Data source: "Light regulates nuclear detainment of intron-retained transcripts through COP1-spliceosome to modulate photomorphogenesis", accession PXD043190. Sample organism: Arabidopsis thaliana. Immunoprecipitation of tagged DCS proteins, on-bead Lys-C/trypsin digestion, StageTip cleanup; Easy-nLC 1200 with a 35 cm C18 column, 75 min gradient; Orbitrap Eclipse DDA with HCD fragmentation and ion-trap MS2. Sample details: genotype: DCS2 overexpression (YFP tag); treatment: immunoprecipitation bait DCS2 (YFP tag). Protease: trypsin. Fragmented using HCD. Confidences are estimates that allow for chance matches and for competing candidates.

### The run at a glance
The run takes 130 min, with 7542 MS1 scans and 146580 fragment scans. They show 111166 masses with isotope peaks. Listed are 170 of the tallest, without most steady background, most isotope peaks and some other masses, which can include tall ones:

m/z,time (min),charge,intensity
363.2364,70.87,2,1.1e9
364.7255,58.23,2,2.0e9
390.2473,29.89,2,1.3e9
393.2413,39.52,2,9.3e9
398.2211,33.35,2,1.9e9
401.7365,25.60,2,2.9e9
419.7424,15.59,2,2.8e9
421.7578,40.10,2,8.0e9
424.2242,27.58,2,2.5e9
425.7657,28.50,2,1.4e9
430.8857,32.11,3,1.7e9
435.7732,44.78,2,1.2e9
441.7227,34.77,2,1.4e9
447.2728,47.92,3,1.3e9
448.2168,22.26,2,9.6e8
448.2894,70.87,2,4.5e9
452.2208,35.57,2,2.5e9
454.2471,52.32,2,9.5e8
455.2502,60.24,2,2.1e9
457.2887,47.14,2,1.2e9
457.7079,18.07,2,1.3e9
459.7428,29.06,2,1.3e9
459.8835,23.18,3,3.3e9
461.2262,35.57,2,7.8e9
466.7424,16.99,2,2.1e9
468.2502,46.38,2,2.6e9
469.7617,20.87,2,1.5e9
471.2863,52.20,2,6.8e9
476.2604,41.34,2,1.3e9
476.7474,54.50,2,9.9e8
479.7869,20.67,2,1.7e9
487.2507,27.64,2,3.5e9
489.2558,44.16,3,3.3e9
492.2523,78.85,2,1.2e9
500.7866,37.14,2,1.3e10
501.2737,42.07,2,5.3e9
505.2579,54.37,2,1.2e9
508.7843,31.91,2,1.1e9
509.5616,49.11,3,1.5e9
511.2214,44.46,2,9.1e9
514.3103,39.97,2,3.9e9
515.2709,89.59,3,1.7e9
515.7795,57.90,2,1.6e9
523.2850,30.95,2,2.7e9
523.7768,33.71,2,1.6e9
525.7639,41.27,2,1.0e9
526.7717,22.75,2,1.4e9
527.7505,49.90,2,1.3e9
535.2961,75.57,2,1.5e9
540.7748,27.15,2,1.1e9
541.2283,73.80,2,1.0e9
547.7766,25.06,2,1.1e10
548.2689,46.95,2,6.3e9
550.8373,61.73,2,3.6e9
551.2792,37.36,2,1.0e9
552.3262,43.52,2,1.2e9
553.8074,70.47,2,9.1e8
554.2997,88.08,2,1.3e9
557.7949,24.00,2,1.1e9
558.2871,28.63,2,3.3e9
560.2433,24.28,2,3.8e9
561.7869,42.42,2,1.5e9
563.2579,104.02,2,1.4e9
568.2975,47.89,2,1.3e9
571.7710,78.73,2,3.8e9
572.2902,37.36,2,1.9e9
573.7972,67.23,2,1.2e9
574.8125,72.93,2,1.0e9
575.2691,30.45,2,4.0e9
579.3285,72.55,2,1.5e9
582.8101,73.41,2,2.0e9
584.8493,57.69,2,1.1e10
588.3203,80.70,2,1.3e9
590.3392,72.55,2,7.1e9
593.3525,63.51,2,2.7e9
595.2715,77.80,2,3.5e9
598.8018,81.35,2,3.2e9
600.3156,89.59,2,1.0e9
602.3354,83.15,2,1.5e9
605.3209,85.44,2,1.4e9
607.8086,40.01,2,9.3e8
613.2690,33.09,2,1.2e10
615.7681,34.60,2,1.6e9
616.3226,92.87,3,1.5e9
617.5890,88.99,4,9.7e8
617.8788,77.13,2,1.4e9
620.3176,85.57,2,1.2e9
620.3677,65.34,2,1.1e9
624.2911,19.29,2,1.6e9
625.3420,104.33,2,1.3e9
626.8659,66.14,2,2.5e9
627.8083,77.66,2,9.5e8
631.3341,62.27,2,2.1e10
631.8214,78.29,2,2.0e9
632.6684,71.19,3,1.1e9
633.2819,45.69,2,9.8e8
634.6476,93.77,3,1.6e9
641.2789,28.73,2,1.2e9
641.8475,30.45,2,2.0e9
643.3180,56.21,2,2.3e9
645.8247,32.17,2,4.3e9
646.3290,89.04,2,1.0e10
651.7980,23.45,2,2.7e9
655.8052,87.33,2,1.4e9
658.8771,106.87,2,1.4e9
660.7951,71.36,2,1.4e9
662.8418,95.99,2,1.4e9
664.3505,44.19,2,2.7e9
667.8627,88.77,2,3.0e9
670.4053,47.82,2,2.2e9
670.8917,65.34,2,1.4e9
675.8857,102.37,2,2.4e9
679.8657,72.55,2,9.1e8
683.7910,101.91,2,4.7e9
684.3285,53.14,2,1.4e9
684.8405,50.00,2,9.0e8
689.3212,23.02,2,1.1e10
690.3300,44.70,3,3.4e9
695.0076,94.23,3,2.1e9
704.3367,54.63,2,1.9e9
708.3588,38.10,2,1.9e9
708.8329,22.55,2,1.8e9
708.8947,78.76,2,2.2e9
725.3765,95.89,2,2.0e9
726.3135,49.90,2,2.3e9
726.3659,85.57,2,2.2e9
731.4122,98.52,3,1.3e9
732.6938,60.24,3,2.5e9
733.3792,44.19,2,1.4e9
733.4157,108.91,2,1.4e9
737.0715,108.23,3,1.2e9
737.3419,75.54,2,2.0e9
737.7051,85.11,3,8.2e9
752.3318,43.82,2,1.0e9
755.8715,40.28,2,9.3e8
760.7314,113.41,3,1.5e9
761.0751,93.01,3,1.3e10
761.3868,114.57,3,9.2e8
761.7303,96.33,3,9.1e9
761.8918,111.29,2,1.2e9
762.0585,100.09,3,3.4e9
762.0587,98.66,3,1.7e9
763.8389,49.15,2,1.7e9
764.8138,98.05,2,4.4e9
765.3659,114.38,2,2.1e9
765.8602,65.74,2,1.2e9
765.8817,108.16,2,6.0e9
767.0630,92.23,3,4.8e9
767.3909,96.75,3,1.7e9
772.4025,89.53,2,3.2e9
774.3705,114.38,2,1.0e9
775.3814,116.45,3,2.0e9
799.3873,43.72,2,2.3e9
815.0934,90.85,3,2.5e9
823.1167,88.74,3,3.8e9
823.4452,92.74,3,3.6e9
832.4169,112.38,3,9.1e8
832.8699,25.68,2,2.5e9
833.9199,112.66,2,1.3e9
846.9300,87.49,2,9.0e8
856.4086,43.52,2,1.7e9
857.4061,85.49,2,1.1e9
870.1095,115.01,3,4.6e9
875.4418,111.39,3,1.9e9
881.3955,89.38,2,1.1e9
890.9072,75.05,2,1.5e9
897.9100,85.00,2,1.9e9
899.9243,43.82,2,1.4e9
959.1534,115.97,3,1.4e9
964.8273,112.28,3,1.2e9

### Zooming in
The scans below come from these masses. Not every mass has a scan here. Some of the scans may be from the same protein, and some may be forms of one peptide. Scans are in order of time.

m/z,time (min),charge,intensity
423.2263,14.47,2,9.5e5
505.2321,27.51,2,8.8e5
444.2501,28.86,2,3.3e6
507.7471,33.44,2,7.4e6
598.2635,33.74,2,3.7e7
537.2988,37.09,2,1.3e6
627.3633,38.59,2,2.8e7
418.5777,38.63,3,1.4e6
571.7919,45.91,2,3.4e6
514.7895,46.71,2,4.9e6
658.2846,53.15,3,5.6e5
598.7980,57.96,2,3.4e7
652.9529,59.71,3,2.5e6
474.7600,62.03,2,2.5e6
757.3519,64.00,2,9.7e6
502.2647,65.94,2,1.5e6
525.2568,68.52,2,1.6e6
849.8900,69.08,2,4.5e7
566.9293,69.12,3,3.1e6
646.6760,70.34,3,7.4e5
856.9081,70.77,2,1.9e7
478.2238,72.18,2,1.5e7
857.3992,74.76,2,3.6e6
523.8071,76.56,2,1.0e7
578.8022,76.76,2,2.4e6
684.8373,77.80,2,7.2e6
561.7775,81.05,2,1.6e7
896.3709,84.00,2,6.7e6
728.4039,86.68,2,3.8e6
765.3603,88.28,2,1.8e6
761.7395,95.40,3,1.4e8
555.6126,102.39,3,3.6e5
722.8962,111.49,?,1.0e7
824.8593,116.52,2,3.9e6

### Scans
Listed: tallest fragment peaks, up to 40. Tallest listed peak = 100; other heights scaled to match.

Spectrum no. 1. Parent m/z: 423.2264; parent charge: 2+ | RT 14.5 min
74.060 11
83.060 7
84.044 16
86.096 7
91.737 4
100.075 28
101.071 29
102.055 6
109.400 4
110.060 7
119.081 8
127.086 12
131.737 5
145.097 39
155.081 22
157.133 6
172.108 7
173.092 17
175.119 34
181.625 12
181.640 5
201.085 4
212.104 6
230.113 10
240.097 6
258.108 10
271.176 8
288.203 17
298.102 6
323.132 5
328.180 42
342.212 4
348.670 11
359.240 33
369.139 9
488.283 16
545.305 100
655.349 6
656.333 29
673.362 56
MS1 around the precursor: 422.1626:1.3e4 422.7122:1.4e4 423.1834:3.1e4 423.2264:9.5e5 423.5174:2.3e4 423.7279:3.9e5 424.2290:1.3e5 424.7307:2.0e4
Putative peptide: ATQGEAIR
Match confidence: near certain
Other possibilities: none found
Identified fragments: 74.060 (T immonium); 84.044 (E-H2O immonium); 86.096 (L/I immonium); 101.071 (Q immonium); 102.055 (E immonium); 145.097 (a2); 155.081 (b2-H2O); 173.092 (b2); 175.119 (y1); 201.085 (int. EA); 212.104 (int. TQ-H2O); 230.113 (int. TQ); 240.097 (int. GEA-H2O); 258.108 (int. GEA); 271.176 (y2-NH3); 288.203 (y2); 328.180 (y6-H2O²⁺); 342.212 (y3-NH3); 359.240 (y3); 488.283 (y4); 545.305 (y5); 655.349 (y6-H2O); 656.333 (y6-NH3); 673.362 (y6)

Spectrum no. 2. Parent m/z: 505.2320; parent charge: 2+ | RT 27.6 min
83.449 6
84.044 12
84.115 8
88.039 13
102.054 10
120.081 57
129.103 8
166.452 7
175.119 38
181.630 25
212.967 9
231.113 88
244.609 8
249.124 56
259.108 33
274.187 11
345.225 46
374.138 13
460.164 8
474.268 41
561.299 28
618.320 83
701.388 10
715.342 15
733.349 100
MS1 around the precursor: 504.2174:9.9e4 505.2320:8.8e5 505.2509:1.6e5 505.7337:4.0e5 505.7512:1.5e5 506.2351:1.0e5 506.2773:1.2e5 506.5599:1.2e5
Putative peptide: EFDGSEAVR
Match confidence: near certain
Other possibilities: none found
Identified fragments: 84.044 (E-H2O immonium); 88.039 (D immonium); 102.054 (a1); 120.081 (F immonium); 175.119 (y1); 249.124 (a2); 259.108 (b2-H2O); 274.187 (y2); 345.225 (y3); 374.138 (b3-H2O); 474.268 (y4); 561.299 (y5); 618.320 (y6); 715.342 (y7-H2O); 733.349 (y7)

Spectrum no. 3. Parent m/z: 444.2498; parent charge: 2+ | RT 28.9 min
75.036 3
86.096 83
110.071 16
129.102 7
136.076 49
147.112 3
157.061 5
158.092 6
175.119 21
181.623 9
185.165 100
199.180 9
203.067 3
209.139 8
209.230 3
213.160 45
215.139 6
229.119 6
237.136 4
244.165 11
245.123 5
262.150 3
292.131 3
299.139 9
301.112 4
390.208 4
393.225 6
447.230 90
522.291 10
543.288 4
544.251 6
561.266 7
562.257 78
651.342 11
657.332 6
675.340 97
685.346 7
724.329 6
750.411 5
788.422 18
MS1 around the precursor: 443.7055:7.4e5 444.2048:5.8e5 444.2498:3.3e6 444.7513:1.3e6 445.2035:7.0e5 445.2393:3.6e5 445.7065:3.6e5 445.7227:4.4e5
Putative peptide: VLLDGGASR
Match confidence: near certain
Other possibilities: none found
Identified fragments: 86.096 (L/I immonium); 158.092 (y1-NH3); 175.119 (y1); 185.165 (a2); 213.160 (b2); 229.119 (int. LD); 245.123 (y2-NH3); 262.150 (y2); 301.112 (int. DGGA); 390.208 (y4); 447.230 (y5); 544.251 (y6-H2O); 562.257 (y6); 657.332 (y7-H2O); 675.340 (y7); 788.422 (y8)

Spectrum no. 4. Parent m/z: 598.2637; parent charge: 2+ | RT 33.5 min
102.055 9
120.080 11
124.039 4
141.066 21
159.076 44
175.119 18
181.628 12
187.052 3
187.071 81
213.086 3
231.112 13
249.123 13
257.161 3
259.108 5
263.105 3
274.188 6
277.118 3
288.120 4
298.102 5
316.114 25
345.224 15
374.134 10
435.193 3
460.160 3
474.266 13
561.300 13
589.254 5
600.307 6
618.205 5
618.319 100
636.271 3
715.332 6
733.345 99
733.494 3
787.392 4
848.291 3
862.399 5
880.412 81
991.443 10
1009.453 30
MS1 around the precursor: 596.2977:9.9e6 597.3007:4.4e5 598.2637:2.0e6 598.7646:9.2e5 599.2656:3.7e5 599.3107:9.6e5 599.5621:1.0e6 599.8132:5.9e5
Compared with scan 2, the neutral mass is about 186.06 Da heavier. Shared peaks include that scan's y1, y2, y3, y4, y5, y6 and y7.
Putative peptide: GEEFDGSEAVR
Match confidence: near certain
Other possibilities: none found
Identified fragments: 102.055 (E immonium); 120.080 (F immonium); 159.076 (a2); 175.119 (y1); 187.071 (b2); 249.123 (int. EF-CO); 257.161 (y2-NH3); 259.108 (int. EF-H2O); 274.188 (y2); 277.118 (int. EF); 288.120 (a3); 298.102 (b3-H2O); 316.114 (b3); 345.224 (y3); 474.266 (y4); 561.300 (y5); 589.254 (precursor-H2O²⁺); 600.307 (y6-H2O); 618.319 (y6); 715.332 (y7-H2O); 733.345 (y7); 862.399 (y8-H2O); 880.412 (y8); 991.443 (y9-H2O); 1009.453 (y9)

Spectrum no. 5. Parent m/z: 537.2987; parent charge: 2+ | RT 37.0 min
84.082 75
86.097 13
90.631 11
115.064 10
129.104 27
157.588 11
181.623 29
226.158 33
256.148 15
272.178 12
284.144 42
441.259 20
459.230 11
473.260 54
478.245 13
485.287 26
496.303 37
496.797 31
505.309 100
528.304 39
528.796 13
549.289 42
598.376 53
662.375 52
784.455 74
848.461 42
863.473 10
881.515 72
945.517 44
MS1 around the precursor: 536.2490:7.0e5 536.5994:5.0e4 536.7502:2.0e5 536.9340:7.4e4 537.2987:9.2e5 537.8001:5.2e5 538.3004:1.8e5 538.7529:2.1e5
Putative peptide: KPWIAVGM[+15.9949]R
Match confidence: near certain
Other possibilities: none found
Identified fragments: 84.082 (K-NH3 immonium); 86.097 (L/I immonium); 226.158 (b2); 441.259 (y8-CH4SO²⁺); 473.260 (y8²⁺); 485.287 (y5-CH4SO); 505.309 (precursor-CH4SO²⁺); 528.304 (precursor-H2O²⁺); 528.796 (precursor-NH3²⁺); 549.289 (y5); 598.376 (y6-CH4SO); 662.375 (y6); 784.455 (y7-CH4SO); 848.461 (y7); 881.515 (y8-CH4SO); 945.517 (y8)

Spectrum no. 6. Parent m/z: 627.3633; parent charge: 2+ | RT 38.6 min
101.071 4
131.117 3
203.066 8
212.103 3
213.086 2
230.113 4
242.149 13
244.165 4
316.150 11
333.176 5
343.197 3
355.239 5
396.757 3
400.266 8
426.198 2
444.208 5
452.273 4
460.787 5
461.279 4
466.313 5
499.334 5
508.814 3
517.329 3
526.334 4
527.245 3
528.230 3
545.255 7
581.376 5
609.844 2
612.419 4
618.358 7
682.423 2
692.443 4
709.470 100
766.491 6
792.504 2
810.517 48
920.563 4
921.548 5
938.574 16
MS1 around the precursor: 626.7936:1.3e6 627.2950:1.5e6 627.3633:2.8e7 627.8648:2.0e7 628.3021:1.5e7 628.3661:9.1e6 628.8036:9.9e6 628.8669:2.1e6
Putative peptide: SDLQTPLVRPK
Match confidence: near certain
Other possibilities: none found
Identified fragments: 101.071 (Q immonium); 203.066 (b2); 212.103 (int. QT-H2O); 230.113 (int. QT); 242.149 (int. LQ); 244.165 (y2); 316.150 (b3); 343.197 (int. LQT); 355.239 (y6²⁺); 396.757 (y7-H2O²⁺); 400.266 (y3); 426.198 (b4-H2O); 444.208 (b4); 460.787 (y8-H2O²⁺); 461.279 (y8-NH3²⁺); 466.313 (int. PLVR); 499.334 (y4); 517.329 (y9-H2O²⁺); 526.334 (y9²⁺); 527.245 (b5-H2O); 528.230 (b5-NH3); 545.255 (b5); 612.419 (y5); 618.358 (precursor-H2O²⁺); 692.443 (y6-NH3); 709.470 (y6); 792.504 (y7-H2O); 810.517 (y7); 920.563 (y8-H2O); 921.548 (y8-NH3); 938.574 (y8)

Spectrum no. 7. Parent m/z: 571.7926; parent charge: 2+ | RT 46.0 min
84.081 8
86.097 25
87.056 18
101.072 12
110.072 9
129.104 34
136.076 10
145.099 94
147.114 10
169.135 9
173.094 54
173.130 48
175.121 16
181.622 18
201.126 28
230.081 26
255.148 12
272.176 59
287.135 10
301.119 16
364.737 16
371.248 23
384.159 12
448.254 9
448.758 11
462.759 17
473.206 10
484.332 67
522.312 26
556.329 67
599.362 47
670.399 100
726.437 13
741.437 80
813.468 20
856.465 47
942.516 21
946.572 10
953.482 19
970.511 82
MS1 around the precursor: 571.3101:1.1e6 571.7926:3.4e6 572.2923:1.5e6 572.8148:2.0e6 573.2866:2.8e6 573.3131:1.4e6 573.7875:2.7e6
Putative peptide: TANDAADLVPR
Match confidence: near certain
Other possibilities: none found
Identified fragments: 86.097 (L/I immonium); 87.056 (N immonium); 145.099 (a2); 173.094 (b2); 175.121 (y1); 230.081 (int. ND); 255.148 (y2-NH3); 272.176 (y2); 301.119 (int. AND); 371.248 (y3); 384.159 (b4-H2O); 473.206 (b5); 484.332 (y4); 599.362 (y5); 670.399 (y6); 741.437 (y7); 856.465 (y8); 953.482 (y9-NH3); 970.511 (y9)

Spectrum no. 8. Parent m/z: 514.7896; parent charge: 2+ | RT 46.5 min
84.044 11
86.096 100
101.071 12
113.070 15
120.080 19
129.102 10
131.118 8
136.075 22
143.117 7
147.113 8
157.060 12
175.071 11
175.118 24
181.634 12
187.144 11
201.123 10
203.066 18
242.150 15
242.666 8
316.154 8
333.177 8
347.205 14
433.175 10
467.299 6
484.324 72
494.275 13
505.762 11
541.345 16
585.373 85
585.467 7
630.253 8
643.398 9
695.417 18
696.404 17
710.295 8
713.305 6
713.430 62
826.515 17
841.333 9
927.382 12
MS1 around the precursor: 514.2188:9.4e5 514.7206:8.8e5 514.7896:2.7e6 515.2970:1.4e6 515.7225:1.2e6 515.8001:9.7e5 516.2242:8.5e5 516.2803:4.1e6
Relative to scan 6, this peptide measures about 225.15 Da lighter. Shared peaks include that scan's b2 and b3. Shifted by that mass, divided by the ion's charge: that scan's y3 to 175.118 (y1 here), y6 to 484.324 (y4 here), y6²⁺ to 242.666 (y4²⁺ here), y7 to 585.373 (y5 here), y8 to 713.430 (y6 here).
Putative peptide: SDLQTPLVR
Match confidence: near certain
Other possibilities: none found
Identified fragments: 84.044 (Q-NH3 immonium); 86.096 (L/I immonium); 101.071 (Q immonium); 175.071 (a2); 175.118 (y1); 203.066 (b2); 242.150 (int. LQ); 242.666 (y4²⁺); 316.154 (b3); 467.299 (y4-NH3); 484.324 (y4); 585.373 (y5); 695.417 (y6-H2O); 696.404 (y6-NH3); 713.430 (y6); 826.515 (y7)

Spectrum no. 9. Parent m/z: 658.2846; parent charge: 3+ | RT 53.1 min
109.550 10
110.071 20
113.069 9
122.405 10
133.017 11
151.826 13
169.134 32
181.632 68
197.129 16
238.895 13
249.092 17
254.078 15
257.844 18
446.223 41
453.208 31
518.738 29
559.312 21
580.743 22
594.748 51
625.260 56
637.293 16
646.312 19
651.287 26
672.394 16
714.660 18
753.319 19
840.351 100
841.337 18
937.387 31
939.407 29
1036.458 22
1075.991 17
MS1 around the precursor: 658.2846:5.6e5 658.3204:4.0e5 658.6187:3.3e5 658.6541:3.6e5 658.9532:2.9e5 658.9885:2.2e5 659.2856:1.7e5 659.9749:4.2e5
Putative peptide: M[+15.9949]TELETDTPVSQGDYDR
Match confidence: very likely
Other possibilities: none found
Identified fragments: 249.092 (b2); 453.208 (y3); 518.738 (y9²⁺); 625.260 (y5); 753.319 (y6); 840.351 (y7); 937.387 (b8); 939.407 (y8); 1036.458 (y9)

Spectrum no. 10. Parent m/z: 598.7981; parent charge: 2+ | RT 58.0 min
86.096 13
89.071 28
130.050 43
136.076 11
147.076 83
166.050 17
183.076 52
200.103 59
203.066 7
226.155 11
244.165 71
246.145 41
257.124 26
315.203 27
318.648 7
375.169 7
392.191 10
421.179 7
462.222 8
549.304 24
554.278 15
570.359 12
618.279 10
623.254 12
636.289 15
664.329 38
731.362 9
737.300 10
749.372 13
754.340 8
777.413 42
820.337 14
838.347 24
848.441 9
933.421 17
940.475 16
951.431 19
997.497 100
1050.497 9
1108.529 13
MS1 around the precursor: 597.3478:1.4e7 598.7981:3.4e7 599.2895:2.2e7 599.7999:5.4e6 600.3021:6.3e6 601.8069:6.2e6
Putative peptide: AQGYIDSFAPK
Match confidence: near certain
Other possibilities: none found
Identified fragments: 86.096 (L/I immonium); 136.076 (Y immonium); 183.076 (b2-NH3); 200.103 (b2); 203.066 (int. DS); 226.155 (y2-H2O); 244.165 (y2); 257.124 (b3); 315.203 (y3); 549.304 (y5); 554.278 (y10-H2O²⁺); 664.329 (y6); 777.413 (y7); 940.475 (y8); 997.497 (y9); 1050.497 (b10); 1108.529 (y10-NH3)

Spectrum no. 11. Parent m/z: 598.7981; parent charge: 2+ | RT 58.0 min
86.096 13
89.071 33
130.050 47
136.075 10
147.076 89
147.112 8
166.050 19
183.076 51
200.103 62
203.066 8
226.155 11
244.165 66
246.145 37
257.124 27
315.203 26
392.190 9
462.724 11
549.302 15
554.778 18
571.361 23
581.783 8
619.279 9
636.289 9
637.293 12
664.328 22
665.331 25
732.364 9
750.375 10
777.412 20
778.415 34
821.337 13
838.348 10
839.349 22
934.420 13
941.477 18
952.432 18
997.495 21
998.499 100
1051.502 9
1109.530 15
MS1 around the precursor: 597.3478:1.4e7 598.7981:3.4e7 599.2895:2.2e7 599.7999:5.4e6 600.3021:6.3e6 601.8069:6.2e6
The same precursor as scan 10 and at about the same time. The peaks in common include scan 10's b2, b3, y2, y3, y5, y6, y7 and y9.
Putative peptide: AQGYIDSFAPK
Match confidence: near certain
Other possibilities: none found
Identified fragments: 86.096 (L/I immonium); 136.075 (Y immonium); 147.112 (y1); 183.076 (b2-NH3); 200.103 (b2); 226.155 (y2-H2O); 244.165 (y2); 257.124 (b3); 315.203 (y3); 549.302 (y5); 664.328 (y6); 777.412 (y7); 997.495 (y9)

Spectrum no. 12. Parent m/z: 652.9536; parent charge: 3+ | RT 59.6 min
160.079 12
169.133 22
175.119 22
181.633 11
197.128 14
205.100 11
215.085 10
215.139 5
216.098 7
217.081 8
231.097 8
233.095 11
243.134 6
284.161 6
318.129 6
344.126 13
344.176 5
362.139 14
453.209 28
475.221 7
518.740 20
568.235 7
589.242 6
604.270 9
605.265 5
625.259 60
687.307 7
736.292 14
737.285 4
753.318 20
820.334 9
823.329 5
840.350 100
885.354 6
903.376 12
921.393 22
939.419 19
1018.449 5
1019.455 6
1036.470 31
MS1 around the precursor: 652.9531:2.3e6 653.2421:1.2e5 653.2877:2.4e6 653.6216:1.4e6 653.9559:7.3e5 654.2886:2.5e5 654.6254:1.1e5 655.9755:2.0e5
Compared with scan 9, this peptide measures about 15.99 Da lighter. The peaks in common include scan 9's y3, y5, y6, y7, y8, y9 and y9²⁺. Shifted by that mass: scan 9's b2 to 233.095, b8 to 921.393.
Putative peptide: MTELETDTPVSQGDYDR
Match confidence: near certain
Other possibilities: none found
Identified fragments: 169.133 (int. PV-CO); 175.119 (y1); 197.128 (int. PV); 205.100 (a2); 215.085 (b2-H2O); 215.139 (int. EL-CO); 216.098 (int. SQ); 217.081 (int. TD); 231.097 (int. TE); 233.095 (b2); 243.134 (int. EL); 284.161 (int. PVS); 318.129 (int. TDT); 344.126 (b3-H2O); 362.139 (b3); 453.209 (y3); 475.221 (b4); 518.740 (y9²⁺); 568.235 (y4); 604.270 (b5); 625.259 (y5); 687.307 (b6-H2O); 736.292 (y6-NH3); 753.318 (y6); 820.334 (b7); 823.329 (y7-NH3); 840.350 (y7); 903.376 (b8-H2O); 921.393 (b8); 939.419 (y8); 1018.449 (b9); 1019.455 (y9-NH3); 1036.470 (y9)

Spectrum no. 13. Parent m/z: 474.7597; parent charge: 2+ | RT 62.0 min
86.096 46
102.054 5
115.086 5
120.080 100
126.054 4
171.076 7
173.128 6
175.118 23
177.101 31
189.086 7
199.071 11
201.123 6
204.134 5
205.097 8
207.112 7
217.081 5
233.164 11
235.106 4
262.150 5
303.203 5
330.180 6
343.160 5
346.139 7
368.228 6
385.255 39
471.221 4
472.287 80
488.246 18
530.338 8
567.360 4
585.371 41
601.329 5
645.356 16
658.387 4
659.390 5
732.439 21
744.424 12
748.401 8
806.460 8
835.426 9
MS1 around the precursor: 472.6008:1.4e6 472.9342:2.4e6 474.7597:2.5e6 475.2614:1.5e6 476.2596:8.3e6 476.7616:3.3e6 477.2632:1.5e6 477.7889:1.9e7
Putative peptide: ESFLSPIR
Match confidence: near certain
Other possibilities: none found
Identified fragments: 86.096 (L/I immonium); 102.054 (a1); 120.080 (F immonium); 173.128 (int. LS-CO); 175.118 (y1); 189.086 (a2); 199.071 (b2-H2O); 201.123 (int. LS); 207.112 (int. SF-CO); 217.081 (b2); 235.106 (int. SF); 346.139 (b3-H2O); 368.228 (y3-NH3); 385.255 (y3); 472.287 (y4); 567.360 (y5-H2O); 585.371 (y5); 732.439 (y6)

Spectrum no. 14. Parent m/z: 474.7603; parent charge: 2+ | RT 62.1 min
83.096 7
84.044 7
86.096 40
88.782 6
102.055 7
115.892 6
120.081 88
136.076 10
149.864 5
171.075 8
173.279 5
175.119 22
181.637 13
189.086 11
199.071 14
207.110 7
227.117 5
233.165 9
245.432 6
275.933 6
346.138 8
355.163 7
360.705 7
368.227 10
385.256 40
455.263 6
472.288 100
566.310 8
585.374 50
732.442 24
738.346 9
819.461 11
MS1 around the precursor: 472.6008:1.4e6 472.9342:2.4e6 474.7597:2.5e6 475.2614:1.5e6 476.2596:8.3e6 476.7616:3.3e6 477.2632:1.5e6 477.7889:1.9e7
Same precursor as scan 13 and at about the same time. Recurring here: scan 13's y1, y3, y4, y5 and y6.
Putative peptide: ESFLSPIR
Match confidence: near certain
Other possibilities: none found
Identified fragments: 84.044 (E-H2O immonium); 86.096 (L/I immonium); 102.055 (a1); 120.081 (F immonium); 175.119 (y1); 189.086 (a2); 199.071 (b2-H2O); 346.138 (b3-H2O); 368.227 (y3-NH3); 385.256 (y3); 455.263 (y4-NH3); 472.288 (y4); 585.374 (y5); 732.442 (y6)

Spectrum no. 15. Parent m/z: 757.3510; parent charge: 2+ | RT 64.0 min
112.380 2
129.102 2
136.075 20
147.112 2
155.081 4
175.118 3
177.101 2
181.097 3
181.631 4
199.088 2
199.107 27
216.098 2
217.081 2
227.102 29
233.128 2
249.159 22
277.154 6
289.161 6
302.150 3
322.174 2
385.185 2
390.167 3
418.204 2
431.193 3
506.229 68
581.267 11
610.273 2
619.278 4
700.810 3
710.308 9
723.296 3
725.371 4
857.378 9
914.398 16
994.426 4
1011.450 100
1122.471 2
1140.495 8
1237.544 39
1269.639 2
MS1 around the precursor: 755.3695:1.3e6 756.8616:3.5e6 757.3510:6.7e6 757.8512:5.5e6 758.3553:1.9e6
Putative peptide: IYPEPGFEYENR
Match confidence: near certain
Other possibilities: none found
Identified fragments: 136.075 (Y immonium); 155.081 (int. PG); 175.118 (y1); 199.107 (int. PE-CO); 227.102 (int. PE); 249.159 (a2); 277.154 (b2); 289.161 (y2); 302.150 (int. PGF); 390.167 (int. YPE); 418.204 (y3); 431.193 (int. EPGF); 506.229 (y8²⁺); 581.267 (y4); 610.273 (y10-H2O²⁺); 619.278 (y10²⁺); 700.810 (y11²⁺); 710.308 (y5); 723.296 (int. PGFEYE); 857.378 (y6); 914.398 (y7); 994.426 (y8-NH3); 1011.450 (y8); 1140.495 (y9); 1237.544 (y10)

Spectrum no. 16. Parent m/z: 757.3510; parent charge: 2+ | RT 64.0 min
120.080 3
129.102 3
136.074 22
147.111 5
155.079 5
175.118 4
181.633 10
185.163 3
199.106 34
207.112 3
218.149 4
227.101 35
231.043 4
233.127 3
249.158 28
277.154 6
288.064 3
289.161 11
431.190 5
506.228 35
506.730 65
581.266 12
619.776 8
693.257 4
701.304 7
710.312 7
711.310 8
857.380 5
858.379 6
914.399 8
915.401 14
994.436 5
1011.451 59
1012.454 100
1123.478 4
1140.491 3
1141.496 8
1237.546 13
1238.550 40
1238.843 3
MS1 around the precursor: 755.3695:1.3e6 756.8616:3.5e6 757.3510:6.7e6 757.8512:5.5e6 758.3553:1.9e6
The same precursor as scan 15 and at about the same time. The peaks in common include that scan's y4, y5, y6, y7, y8, y8²⁺, y9 and y10.
Putative peptide: IYPEPGFEYENR
Match confidence: near certain
Other possibilities: none found
Identified fragments: 120.080 (F immonium); 136.074 (Y immonium); 175.118 (y1); 249.158 (a2); 277.154 (b2); 289.161 (y2); 431.190 (int. EPGF); 506.228 (y8²⁺); 581.266 (y4); 710.312 (y5); 857.380 (y6); 914.399 (y7); 1011.451 (y8); 1140.491 (y9); 1237.546 (y10)

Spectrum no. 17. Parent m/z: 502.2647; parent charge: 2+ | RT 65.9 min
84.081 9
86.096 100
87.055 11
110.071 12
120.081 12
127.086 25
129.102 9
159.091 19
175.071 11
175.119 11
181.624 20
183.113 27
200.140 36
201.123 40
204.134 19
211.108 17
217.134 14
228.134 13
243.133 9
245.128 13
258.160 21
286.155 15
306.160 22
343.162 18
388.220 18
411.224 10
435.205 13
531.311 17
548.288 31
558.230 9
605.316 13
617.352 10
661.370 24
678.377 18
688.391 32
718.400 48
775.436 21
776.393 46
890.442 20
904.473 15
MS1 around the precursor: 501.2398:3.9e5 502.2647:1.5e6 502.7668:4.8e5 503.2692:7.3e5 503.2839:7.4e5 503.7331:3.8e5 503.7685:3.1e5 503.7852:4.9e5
Putative peptide: LNDILEMR
Match confidence: near certain
Other possibilities: none found
Identified fragments: 86.096 (L/I immonium); 87.055 (N immonium); 175.119 (y1); 200.140 (a2); 211.108 (b2-NH3); 228.134 (b2); 243.133 (int. LE); 306.160 (y2); 343.162 (b3); 435.205 (y3); 548.288 (y4); 661.370 (y5); 776.393 (y6); 890.442 (y7)

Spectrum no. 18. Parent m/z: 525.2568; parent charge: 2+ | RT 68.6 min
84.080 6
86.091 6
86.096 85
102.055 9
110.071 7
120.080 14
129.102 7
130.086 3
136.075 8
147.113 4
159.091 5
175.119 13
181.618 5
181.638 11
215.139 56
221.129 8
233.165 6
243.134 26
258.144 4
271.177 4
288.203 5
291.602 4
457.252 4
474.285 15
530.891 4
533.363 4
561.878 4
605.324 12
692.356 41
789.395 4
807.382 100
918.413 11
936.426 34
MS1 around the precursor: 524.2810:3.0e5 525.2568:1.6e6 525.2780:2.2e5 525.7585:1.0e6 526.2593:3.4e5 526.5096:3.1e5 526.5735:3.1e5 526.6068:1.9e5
Putative peptide: LEDSMWLR
Match confidence: near certain
Other possibilities: none found
Identified fragments: 86.096 (L/I immonium); 102.055 (E immonium); 159.091 (W immonium); 175.119 (y1); 215.139 (a2); 243.134 (b2); 271.177 (y2-NH3); 288.203 (y2); 457.252 (y3-NH3); 474.285 (y3); 605.324 (y4); 692.356 (y5); 807.382 (y6); 918.413 (y7-H2O); 936.426 (y7)

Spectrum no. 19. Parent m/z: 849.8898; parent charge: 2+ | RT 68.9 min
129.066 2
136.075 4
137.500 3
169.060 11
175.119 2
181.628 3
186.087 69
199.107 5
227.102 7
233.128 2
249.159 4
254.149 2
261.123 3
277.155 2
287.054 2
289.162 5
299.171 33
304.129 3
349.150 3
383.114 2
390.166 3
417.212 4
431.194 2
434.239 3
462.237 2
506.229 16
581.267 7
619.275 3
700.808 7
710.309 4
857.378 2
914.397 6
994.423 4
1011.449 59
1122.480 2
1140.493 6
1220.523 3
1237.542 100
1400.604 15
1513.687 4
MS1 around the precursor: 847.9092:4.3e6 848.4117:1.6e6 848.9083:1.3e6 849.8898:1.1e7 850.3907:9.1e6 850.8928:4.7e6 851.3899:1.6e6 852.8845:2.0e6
Relative to scan 15, this peptide measures about 185.08 Da heavier. Recurring here: scan 15's y6, y7, y8, y8²⁺, y9, y10, y10²⁺ and y11²⁺. Shifted by that mass: scan 15's b2 to 462.237 (b4 here).
Putative peptide: GQIYPEPGFEYENR
Match confidence: near certain
Other possibilities: none found
Identified fragments: 136.075 (Y immonium); 169.060 (b2-NH3); 175.119 (y1); 186.087 (b2); 199.107 (int. PE-CO); 227.102 (int. PE); 233.128 (int. YP-CO); 249.159 (int. IY-CO); 261.123 (int. YP); 277.155 (int. IY); 289.162 (y2); 299.171 (b3); 390.166 (int. YPE); 431.194 (int. EPGF); 434.239 (a4); 462.237 (b4); 506.229 (y8²⁺); 581.267 (y4); 619.275 (y10²⁺); 700.808 (y11²⁺); 710.309 (y5); 857.378 (y6); 914.397 (y7); 994.423 (y8-NH3); 1011.449 (y8); 1122.480 (y9-H2O); 1140.493 (y9); 1220.523 (y10-NH3); 1237.542 (y10); 1400.604 (y11); 1513.687 (y12)

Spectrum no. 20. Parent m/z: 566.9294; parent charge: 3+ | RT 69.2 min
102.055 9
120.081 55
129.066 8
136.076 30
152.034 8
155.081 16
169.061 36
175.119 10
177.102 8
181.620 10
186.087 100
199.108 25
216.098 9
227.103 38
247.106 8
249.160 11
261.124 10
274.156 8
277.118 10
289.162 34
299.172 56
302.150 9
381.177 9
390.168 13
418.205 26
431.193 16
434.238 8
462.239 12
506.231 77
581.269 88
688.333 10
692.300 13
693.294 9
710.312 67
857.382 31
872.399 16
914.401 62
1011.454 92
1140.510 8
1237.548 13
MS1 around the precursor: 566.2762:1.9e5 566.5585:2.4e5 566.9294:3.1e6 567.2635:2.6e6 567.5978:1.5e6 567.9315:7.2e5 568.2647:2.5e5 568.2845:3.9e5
The same neutral mass as scan 19, at another charge and at about the same time. Shared peaks include that scan's y2, y4, y5, y6, y7, y8, y8²⁺ and y10.
Putative peptide: GQIYPEPGFEYENR
Match confidence: near certain
Other possibilities: none found
Identified fragments: 102.055 (E immonium); 120.081 (F immonium); 136.076 (Y immonium); 155.081 (int. PG); 169.061 (b2-NH3); 175.119 (y1); 186.087 (b2); 199.108 (int. PE-CO); 227.103 (int. PE); 261.124 (int. YP); 277.118 (int. FE); 289.162 (y2); 299.172 (b3); 302.150 (int. PGF); 381.177 (int. PEPG); 390.168 (int. YPE); 418.205 (y3); 431.193 (int. EPGF); 434.238 (a4); 462.239 (b4); 506.231 (y8²⁺); 581.269 (y4); 688.333 (b6); 692.300 (y5-H2O); 710.312 (y5); 857.382 (y6); 914.401 (y7); 1011.454 (y8); 1237.548 (y10)

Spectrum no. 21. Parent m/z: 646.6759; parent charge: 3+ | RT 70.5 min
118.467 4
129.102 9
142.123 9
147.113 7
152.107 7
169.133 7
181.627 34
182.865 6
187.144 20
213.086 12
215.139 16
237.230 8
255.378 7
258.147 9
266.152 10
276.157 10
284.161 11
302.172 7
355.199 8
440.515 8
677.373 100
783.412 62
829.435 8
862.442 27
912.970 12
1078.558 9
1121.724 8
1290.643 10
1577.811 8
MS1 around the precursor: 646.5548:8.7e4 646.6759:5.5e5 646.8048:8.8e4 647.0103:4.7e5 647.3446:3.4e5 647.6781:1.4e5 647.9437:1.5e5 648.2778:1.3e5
Putative peptide: LTSAPDPATVRPEDVLEK
Match confidence: very likely
Other possibilities: none found
Identified fragments: 129.102 (y1-H2O); 147.113 (y1); 187.144 (a2); 213.086 (int. PD); 215.139 (b2); 258.147 (y2-H2O); 276.157 (y2); 284.161 (b3-H2O); 302.172 (b3); 355.199 (b4-H2O); 677.373 (y12²⁺); 783.412 (y14²⁺); 829.435 (y7); 862.442 (y16²⁺); 912.970 (y17²⁺)

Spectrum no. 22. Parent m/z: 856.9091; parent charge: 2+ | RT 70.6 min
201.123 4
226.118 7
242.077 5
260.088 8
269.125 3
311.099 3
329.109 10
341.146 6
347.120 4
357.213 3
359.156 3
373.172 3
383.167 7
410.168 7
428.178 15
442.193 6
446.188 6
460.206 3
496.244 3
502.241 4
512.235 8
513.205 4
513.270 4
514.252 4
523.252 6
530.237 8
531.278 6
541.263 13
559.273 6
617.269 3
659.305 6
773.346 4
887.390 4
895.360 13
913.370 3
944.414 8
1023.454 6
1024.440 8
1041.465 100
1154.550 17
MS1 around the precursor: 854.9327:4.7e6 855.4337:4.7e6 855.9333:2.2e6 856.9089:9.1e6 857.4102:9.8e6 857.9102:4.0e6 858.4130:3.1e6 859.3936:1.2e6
Putative peptide: LSDGSVIPGNNFSYDK
Match confidence: near certain
Other possibilities: none found
Identified fragments: 201.123 (b2); 242.077 (int. SDG-H2O); 260.088 (int. SDG); 269.125 (int. PGN); 347.120 (int. SDGS); 357.213 (int. GSVI); 359.156 (int. DGSV); 373.172 (b4); 383.167 (int. PGNN); 442.193 (b5-H2O); 460.206 (b5); 512.235 (y4); 530.237 (int. PGNNF); 531.278 (a6); 541.263 (b6-H2O); 559.273 (b6); 617.269 (int. PGNNFS); 659.305 (y5); 773.346 (y6); 887.390 (y7); 944.414 (y8); 1023.454 (y9-H2O); 1024.440 (y9-NH3); 1041.465 (y9); 1154.550 (y10)

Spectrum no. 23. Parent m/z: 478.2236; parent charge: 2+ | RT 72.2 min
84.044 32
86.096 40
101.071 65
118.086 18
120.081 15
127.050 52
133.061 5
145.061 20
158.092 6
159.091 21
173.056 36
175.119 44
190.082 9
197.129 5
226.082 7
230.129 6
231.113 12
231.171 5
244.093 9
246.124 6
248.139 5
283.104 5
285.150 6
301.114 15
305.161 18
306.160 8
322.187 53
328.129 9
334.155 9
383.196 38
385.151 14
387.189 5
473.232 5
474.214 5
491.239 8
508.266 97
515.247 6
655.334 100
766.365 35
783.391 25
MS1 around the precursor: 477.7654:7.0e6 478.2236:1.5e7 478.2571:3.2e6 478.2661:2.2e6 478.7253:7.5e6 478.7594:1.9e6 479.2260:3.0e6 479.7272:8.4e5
Putative peptide: GDQFWFR
Match confidence: near certain
Other possibilities: none found
Identified fragments: 84.044 (Q-NH3 immonium); 101.071 (Q immonium); 120.081 (F immonium); 145.061 (a2); 158.092 (y1-NH3); 159.091 (W immonium); 173.056 (b2); 175.119 (y1); 244.093 (int. DQ); 283.104 (b3-H2O); 301.114 (b3); 305.161 (y2-NH3); 306.160 (int. FW-CO); 322.187 (y2); 334.155 (int. FW); 491.239 (y3-NH3); 508.266 (y3); 655.334 (y4); 766.365 (y5-NH3); 783.391 (y5)

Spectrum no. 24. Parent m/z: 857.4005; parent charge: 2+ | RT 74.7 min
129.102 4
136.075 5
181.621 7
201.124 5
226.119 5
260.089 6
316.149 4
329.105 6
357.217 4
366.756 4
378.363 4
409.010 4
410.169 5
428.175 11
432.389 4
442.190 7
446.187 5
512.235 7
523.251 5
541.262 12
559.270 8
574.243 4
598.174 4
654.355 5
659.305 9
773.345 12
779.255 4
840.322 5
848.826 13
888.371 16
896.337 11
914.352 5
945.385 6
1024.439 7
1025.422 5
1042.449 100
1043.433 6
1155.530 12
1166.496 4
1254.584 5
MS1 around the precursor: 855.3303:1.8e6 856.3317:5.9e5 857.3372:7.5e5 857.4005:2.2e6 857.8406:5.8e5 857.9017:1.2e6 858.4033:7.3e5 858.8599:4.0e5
Against scan 22, this peptide measures about 0.98 Da heavier. Shared peaks include that scan's b2, b6, y4, y5 and y6. Moved by the same mass: that scan's y7 to 888.371, y8 to 945.385, y9 to 1042.449, y10 to 1155.530.
Putative peptide: LSDGSVIPGN[+0.9840]NFSYDK
Match confidence: very likely
Other possibilities: LSDGSVIPGNN[+0.9840]FSYDK - long shot
Identified fragments for the first candidate: 129.102 (y1-H2O); 136.075 (Y immonium); 201.124 (b2); 260.089 (int. SDG); 316.149 (b3); 442.190 (b5-H2O); 512.235 (y4); 541.262 (b6-H2O); 559.270 (b6); 659.305 (y5); 773.345 (y6); 888.371 (y7); 945.385 (y8); 1024.439 (y9-H2O); 1025.422 (y9-NH3); 1042.449 (y9); 1155.530 (y10); 1254.584 (y11)

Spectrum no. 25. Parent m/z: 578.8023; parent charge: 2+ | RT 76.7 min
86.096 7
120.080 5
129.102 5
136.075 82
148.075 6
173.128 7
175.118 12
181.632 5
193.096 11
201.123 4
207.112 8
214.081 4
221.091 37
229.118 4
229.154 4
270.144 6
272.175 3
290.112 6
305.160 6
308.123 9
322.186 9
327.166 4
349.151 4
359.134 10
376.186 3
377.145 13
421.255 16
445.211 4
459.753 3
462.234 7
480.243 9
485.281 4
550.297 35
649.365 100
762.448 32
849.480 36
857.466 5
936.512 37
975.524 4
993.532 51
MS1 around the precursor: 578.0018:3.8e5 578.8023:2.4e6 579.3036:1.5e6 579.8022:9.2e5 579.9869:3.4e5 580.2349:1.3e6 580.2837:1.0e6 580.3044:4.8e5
Putative peptide: YGSSIVEVFR
Match confidence: near certain
Other possibilities: none found
Identified fragments: 86.096 (L/I immonium); 120.080 (F immonium); 136.075 (Y immonium); 173.128 (int. SI-CO); 175.118 (y1); 193.096 (a2); 201.123 (int. SI); 221.091 (b2); 229.118 (int. VE); 290.112 (b3-H2O); 305.160 (y2-NH3); 308.123 (b3); 322.186 (y2); 376.186 (int. EVF); 377.145 (b4-H2O); 421.255 (y3); 459.753 (y8-H2O²⁺); 550.297 (y4); 649.365 (y5); 762.448 (y6); 849.480 (y7); 936.512 (y8); 975.524 (y9-H2O); 993.532 (y9)

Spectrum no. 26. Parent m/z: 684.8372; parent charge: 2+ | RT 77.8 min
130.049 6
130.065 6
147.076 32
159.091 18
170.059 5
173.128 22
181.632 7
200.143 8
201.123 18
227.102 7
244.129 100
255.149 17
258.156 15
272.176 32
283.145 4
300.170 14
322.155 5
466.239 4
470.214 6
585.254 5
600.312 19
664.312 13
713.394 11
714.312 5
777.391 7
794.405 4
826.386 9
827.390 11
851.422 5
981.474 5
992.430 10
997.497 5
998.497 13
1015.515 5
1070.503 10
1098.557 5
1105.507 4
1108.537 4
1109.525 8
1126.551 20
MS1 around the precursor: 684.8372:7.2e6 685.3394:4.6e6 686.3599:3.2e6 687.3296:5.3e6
Putative peptide: WLIENHGFQPQ
Match confidence: near certain
Other possibilities: none found
Identified fragments: 130.049 (y1-NH3); 147.076 (y1); 159.091 (W immonium); 227.102 (y2-NH3); 244.129 (y2); 272.176 (a2); 300.170 (b2); 470.214 (int. HGFQ); 827.390 (y7); 997.497 (b8); 1108.537 (b9-NH3)

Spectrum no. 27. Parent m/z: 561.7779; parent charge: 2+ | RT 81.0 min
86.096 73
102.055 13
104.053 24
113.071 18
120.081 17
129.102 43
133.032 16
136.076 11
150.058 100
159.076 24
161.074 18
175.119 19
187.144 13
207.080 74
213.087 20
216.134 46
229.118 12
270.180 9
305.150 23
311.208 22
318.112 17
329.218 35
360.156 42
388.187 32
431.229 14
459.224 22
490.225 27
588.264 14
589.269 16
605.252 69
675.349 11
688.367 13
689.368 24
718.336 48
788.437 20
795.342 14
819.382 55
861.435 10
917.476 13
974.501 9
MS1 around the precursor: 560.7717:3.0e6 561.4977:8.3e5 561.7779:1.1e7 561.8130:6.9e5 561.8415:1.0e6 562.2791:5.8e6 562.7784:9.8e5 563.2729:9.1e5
Putative peptide: SKIPDFVEGM
Match confidence: near certain
Other possibilities: none found
Identified fragments: 86.096 (L/I immonium); 102.055 (E immonium); 104.053 (M immonium); 120.081 (F immonium); 150.058 (y1); 207.080 (y2); 216.134 (b2); 311.208 (b3-H2O); 318.112 (y3-H2O); 329.218 (b3); 360.156 (int. PDF); 459.224 (int. PDFV); 588.264 (int. PDFVE); 688.367 (b6)

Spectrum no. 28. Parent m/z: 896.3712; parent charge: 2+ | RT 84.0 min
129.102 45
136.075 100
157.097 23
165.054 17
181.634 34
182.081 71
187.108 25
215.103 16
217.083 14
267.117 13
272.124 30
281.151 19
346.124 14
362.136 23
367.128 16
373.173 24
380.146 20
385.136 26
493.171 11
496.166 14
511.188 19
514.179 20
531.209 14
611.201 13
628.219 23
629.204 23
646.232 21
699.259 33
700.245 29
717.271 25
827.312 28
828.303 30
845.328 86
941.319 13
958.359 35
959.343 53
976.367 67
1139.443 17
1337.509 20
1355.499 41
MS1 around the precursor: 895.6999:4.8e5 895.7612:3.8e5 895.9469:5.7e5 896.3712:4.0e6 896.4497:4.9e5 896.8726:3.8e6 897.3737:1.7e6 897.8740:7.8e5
Putative peptide: QGDTEDAQMYTDVGVY
Match confidence: near certain
Other possibilities: none found
Identified fragments: 129.102 (int. VG-CO); 136.075 (Y immonium); 157.097 (int. VG); 182.081 (y1); 187.108 (int. DV-CO); 215.103 (int. DV); 217.083 (int. DT); 272.124 (int. DVG); 281.151 (y2); 346.124 (int. DTE); 362.136 (int. YTD-H2O); 373.173 (int. TDVG); 380.146 (int. YTD); 385.136 (b4-NH3); 511.188 (int. MYTD); 514.179 (b5-NH3); 531.209 (b5); 628.219 (b6-H2O); 629.204 (b6-NH3); 646.232 (b6); 699.259 (b7-H2O); 700.245 (b7-NH3); 717.271 (b7); 827.312 (b8-H2O); 828.303 (b8-NH3); 845.328 (b8); 958.359 (b9-H2O); 959.343 (b9-NH3); 976.367 (b9); 1139.443 (b10); 1337.509 (b12-H2O); 1355.499 (b12)

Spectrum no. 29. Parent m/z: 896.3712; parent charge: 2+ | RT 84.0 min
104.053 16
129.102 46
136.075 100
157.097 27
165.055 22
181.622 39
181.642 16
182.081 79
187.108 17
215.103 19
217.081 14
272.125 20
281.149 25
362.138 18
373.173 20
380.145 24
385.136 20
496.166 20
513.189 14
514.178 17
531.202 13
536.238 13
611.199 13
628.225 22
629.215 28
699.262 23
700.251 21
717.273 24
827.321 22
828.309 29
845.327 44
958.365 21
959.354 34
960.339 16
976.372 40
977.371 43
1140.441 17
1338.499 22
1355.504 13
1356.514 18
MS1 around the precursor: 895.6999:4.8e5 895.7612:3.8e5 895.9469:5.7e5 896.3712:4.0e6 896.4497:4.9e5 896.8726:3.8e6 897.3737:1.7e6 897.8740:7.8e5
Same precursor as scan 28 and at about the same time. Recurring here: that scan's b5, b7, b8, b9, b12, y1 and y2.
Putative peptide: QGDTEDAQMYTDVGVY
Match confidence: very likely
Other possibilities: none found
Identified fragments: 104.053 (M immonium); 129.102 (int. VG-CO); 136.075 (Y immonium); 157.097 (int. VG); 182.081 (y1); 187.108 (int. DV-CO); 215.103 (int. DV); 217.081 (int. DT); 272.125 (int. DVG); 281.149 (y2); 373.173 (int. TDVG); 380.145 (int. YTD); 385.136 (b4-NH3); 513.189 (b5-H2O); 514.178 (b5-NH3); 531.202 (b5); 628.225 (b6-H2O); 699.262 (b7-H2O); 717.273 (b7); 827.321 (b8-H2O); 845.327 (b8); 958.365 (b9-H2O); 976.372 (b9); 977.371 (b9+i); 1355.504 (b12); 1356.514 (b12+i)

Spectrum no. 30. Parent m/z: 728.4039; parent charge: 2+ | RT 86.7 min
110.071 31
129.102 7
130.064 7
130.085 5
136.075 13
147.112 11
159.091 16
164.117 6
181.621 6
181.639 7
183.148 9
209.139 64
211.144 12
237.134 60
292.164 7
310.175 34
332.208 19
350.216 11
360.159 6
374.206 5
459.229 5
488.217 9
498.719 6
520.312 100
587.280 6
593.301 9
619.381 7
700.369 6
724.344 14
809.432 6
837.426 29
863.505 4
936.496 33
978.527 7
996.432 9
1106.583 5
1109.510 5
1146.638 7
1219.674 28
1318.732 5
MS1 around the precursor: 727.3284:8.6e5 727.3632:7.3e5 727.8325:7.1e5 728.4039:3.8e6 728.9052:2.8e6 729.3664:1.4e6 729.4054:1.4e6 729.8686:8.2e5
Putative peptide: HVIQDMLVPLYK
Match confidence: near certain
Other possibilities: none found
Identified fragments: 110.071 (H immonium); 129.102 (y1-H2O); 130.085 (y1-NH3); 136.075 (Y immonium); 147.112 (y1); 183.148 (int. PL-CO); 209.139 (a2); 211.144 (int. PL); 237.134 (b2); 292.164 (y2-H2O); 310.175 (y2); 332.208 (b3-H2O); 350.216 (b3); 360.159 (int. DML); 374.206 (int. PLY); 459.229 (int. DMLV); 488.217 (int. IQDM); 520.312 (y4); 593.301 (b5); 619.381 (y5); 724.344 (b6); 809.432 (a7); 837.426 (b7); 863.505 (y7); 936.496 (b8); 978.527 (y8); 1106.583 (y9); 1146.638 (b10); 1219.674 (y10); 1318.732 (y11)

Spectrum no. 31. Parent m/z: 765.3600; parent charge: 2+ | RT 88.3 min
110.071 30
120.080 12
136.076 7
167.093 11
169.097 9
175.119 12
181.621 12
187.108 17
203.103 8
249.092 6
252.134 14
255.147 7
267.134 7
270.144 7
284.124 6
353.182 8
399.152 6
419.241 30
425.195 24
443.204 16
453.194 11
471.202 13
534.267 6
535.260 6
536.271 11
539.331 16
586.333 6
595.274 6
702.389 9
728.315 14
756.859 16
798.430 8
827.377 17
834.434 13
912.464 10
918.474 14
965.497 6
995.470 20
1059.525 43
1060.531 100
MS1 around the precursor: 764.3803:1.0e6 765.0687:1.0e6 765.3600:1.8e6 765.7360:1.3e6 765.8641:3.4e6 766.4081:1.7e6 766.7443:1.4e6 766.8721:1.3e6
Putative peptide: EFGHPEWIDFPR
Match confidence: likely
Other possibilities: none found
Identified fragments: 110.071 (H immonium); 120.080 (F immonium); 175.119 (y1); 255.147 (y2-NH3); 419.241 (y3); 443.204 (a4); 471.202 (b4); 534.267 (y4); 1059.525 (y8)

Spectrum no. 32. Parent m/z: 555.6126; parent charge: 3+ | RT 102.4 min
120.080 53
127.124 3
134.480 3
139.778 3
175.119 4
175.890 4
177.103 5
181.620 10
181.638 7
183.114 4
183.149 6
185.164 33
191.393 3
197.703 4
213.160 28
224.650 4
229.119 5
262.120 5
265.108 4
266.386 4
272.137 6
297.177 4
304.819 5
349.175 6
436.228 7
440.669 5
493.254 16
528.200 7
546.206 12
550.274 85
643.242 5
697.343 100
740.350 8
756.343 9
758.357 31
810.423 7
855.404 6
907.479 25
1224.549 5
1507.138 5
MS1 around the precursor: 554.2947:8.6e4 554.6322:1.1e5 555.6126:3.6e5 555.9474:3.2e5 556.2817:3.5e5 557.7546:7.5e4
Putative peptide: IVLDSDDPLFGGFNR
Match confidence: near certain
Other possibilities: none found
Identified fragments: 120.080 (F immonium); 175.119 (y1); 185.164 (a2); 213.160 (b2); 229.119 (int. LD); 262.120 (int. FN); 272.137 (y2-NH3); 349.175 (y6²⁺); 436.228 (y3); 493.254 (y4); 550.274 (y5); 697.343 (y6); 740.350 (b7-H2O); 758.357 (b7); 810.423 (y7); 855.404 (b8); 907.479 (y8)

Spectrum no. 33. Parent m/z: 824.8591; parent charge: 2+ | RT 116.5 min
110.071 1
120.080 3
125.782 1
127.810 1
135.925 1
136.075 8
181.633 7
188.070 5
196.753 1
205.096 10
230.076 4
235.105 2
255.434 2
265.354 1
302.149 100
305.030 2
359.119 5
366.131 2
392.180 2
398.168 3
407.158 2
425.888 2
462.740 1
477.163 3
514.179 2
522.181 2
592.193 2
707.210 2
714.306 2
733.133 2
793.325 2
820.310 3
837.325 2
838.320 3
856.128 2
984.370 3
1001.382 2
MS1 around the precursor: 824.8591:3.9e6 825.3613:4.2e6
Putative peptide: DNEYSDLYYAIPW
Match confidence: near certain
Other possibilities: none found
Identified fragments: 136.075 (Y immonium); 205.096 (y1); 230.076 (b2); 235.105 (int. YA); 302.149 (y2); 359.119 (b3); 366.131 (int. YSD); 392.180 (int. DLY); 398.168 (int. YYA); 407.158 (int. NEY); 522.181 (b4); 592.193 (b5-NH3); 707.210 (b6-NH3); 837.325 (b7)

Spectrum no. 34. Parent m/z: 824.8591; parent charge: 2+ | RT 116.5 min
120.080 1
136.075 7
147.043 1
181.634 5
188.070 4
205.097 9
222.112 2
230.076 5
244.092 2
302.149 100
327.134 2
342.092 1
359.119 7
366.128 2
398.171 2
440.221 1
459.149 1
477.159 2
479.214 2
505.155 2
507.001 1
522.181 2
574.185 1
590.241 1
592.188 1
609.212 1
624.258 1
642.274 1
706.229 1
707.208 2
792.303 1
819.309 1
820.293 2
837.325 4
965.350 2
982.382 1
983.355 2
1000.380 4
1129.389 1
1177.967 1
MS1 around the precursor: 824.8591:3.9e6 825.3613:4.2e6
The same precursor as scan 33 and at about the same time. The peaks in common include that scan's b2, b3, b4, b7, y1 and y2.
Putative peptide: DNEYSDLYYAIPW
Match confidence: near certain
Other possibilities: none found
Identified fragments: 136.075 (Y immonium); 205.097 (y1); 230.076 (b2); 244.092 (int. NE); 302.149 (y2); 327.134 (int. YY); 342.092 (b3-NH3); 359.119 (b3); 366.128 (int. YSD); 398.171 (int. YYA); 479.214 (int. YSDL); 505.155 (b4-NH3); 522.181 (b4); 592.188 (b5-NH3); 609.212 (b5); 706.229 (b6-H2O); 707.208 (b6-NH3); 819.309 (b7-H2O); 820.293 (b7-NH3); 837.325 (b7); 982.382 (b8-H2O); 983.355 (b8-NH3); 1000.380 (b8)

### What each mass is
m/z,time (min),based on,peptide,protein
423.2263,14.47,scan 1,ATQGEAIR,DIM
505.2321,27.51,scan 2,EFDGSEAVR,DIM
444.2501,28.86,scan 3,VLLDGGASR,PATROL1
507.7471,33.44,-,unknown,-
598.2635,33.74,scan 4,GEEFDGSEAVR,DIM
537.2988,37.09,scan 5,KPWIAVGM[+15.9949]R,DIM
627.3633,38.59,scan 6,SDLQTPLVRPK,DIM
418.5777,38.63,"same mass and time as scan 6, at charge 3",SDLQTPLVRPK,DIM
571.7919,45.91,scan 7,TANDAADLVPR,PATROL1
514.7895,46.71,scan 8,SDLQTPLVR,DIM
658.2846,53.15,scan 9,M[+15.9949]TELETDTPVSQGDYDR,TIF3H1
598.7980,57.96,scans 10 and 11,AQGYIDSFAPK,DIM
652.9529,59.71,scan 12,MTELETDTPVSQGDYDR,TIF3H1
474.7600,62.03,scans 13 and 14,ESFLSPIR,PATROL1
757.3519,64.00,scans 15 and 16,IYPEPGFEYENR,DIM
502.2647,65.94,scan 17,LNDILEMR,RH14
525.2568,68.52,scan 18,LEDSMWLR,PATROL1
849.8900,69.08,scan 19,GQIYPEPGFEYENR,DIM
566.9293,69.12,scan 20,GQIYPEPGFEYENR,DIM
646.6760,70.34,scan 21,LTSAPDPATVRPEDVLEK,SAC3A
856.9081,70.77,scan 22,LSDGSVIPGNNFSYDK,SBE2.2
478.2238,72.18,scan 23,GDQFWFR,DIM
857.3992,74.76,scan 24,LSDGSVIPGN[+0.9840]NFSYDK (site uncertain),SBE2.2
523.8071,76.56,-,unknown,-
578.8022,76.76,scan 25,YGSSIVEVFR,PATROL1
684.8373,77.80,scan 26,WLIENHGFQPQ,DIM
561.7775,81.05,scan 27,SKIPDFVEGM,DIM
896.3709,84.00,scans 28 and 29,QGDTEDAQMYTDVGVY,DIM
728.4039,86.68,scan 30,HVIQDMLVPLYK,DIM
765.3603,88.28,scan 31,EFGHPEWIDFPR (uncertain),"SBE2.2 (or a close relative), if the peptide is right"
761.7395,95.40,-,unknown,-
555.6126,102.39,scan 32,IVLDSDDPLFGGFNR,SBE2.2
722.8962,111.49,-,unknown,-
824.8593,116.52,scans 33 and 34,DNEYSDLYYAIPW,DIM

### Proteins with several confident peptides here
- Scans 1, 2, 4, 5, 6, 8, 10, 11, 15, 16, 19, 20, 23, 26, 27, 28, 29, 30, 33 and 34: 15 peptides of Delta(24)-sterol reductase (DIM, Q39085). These scans cover residues 2-12, 90-98, 202-214, 251-261, 266-275, 354-360, 376-383, 390-401, 432-461, 470-480 and 485-495 of its 561 residues.
- Scans 3, 7, 13, 14, 18 and 25: 5 peptides of Protein unc-13 homolog (PATROL1, Q8RX56). These scans cover residues 177-187, 513-520, 742-751, 863-870 and 985-993 of its 1101 residues.
- Scans 22, 24 and 32: 2 peptides of 1,4-alpha-glucan-branching enzyme 2-2, chloroplastic/amyloplastic (SBE2.2, Q9LZS3). These scans cover residues 651-666 and 752-766 of its 805 residues. Scan 31 may belong here too.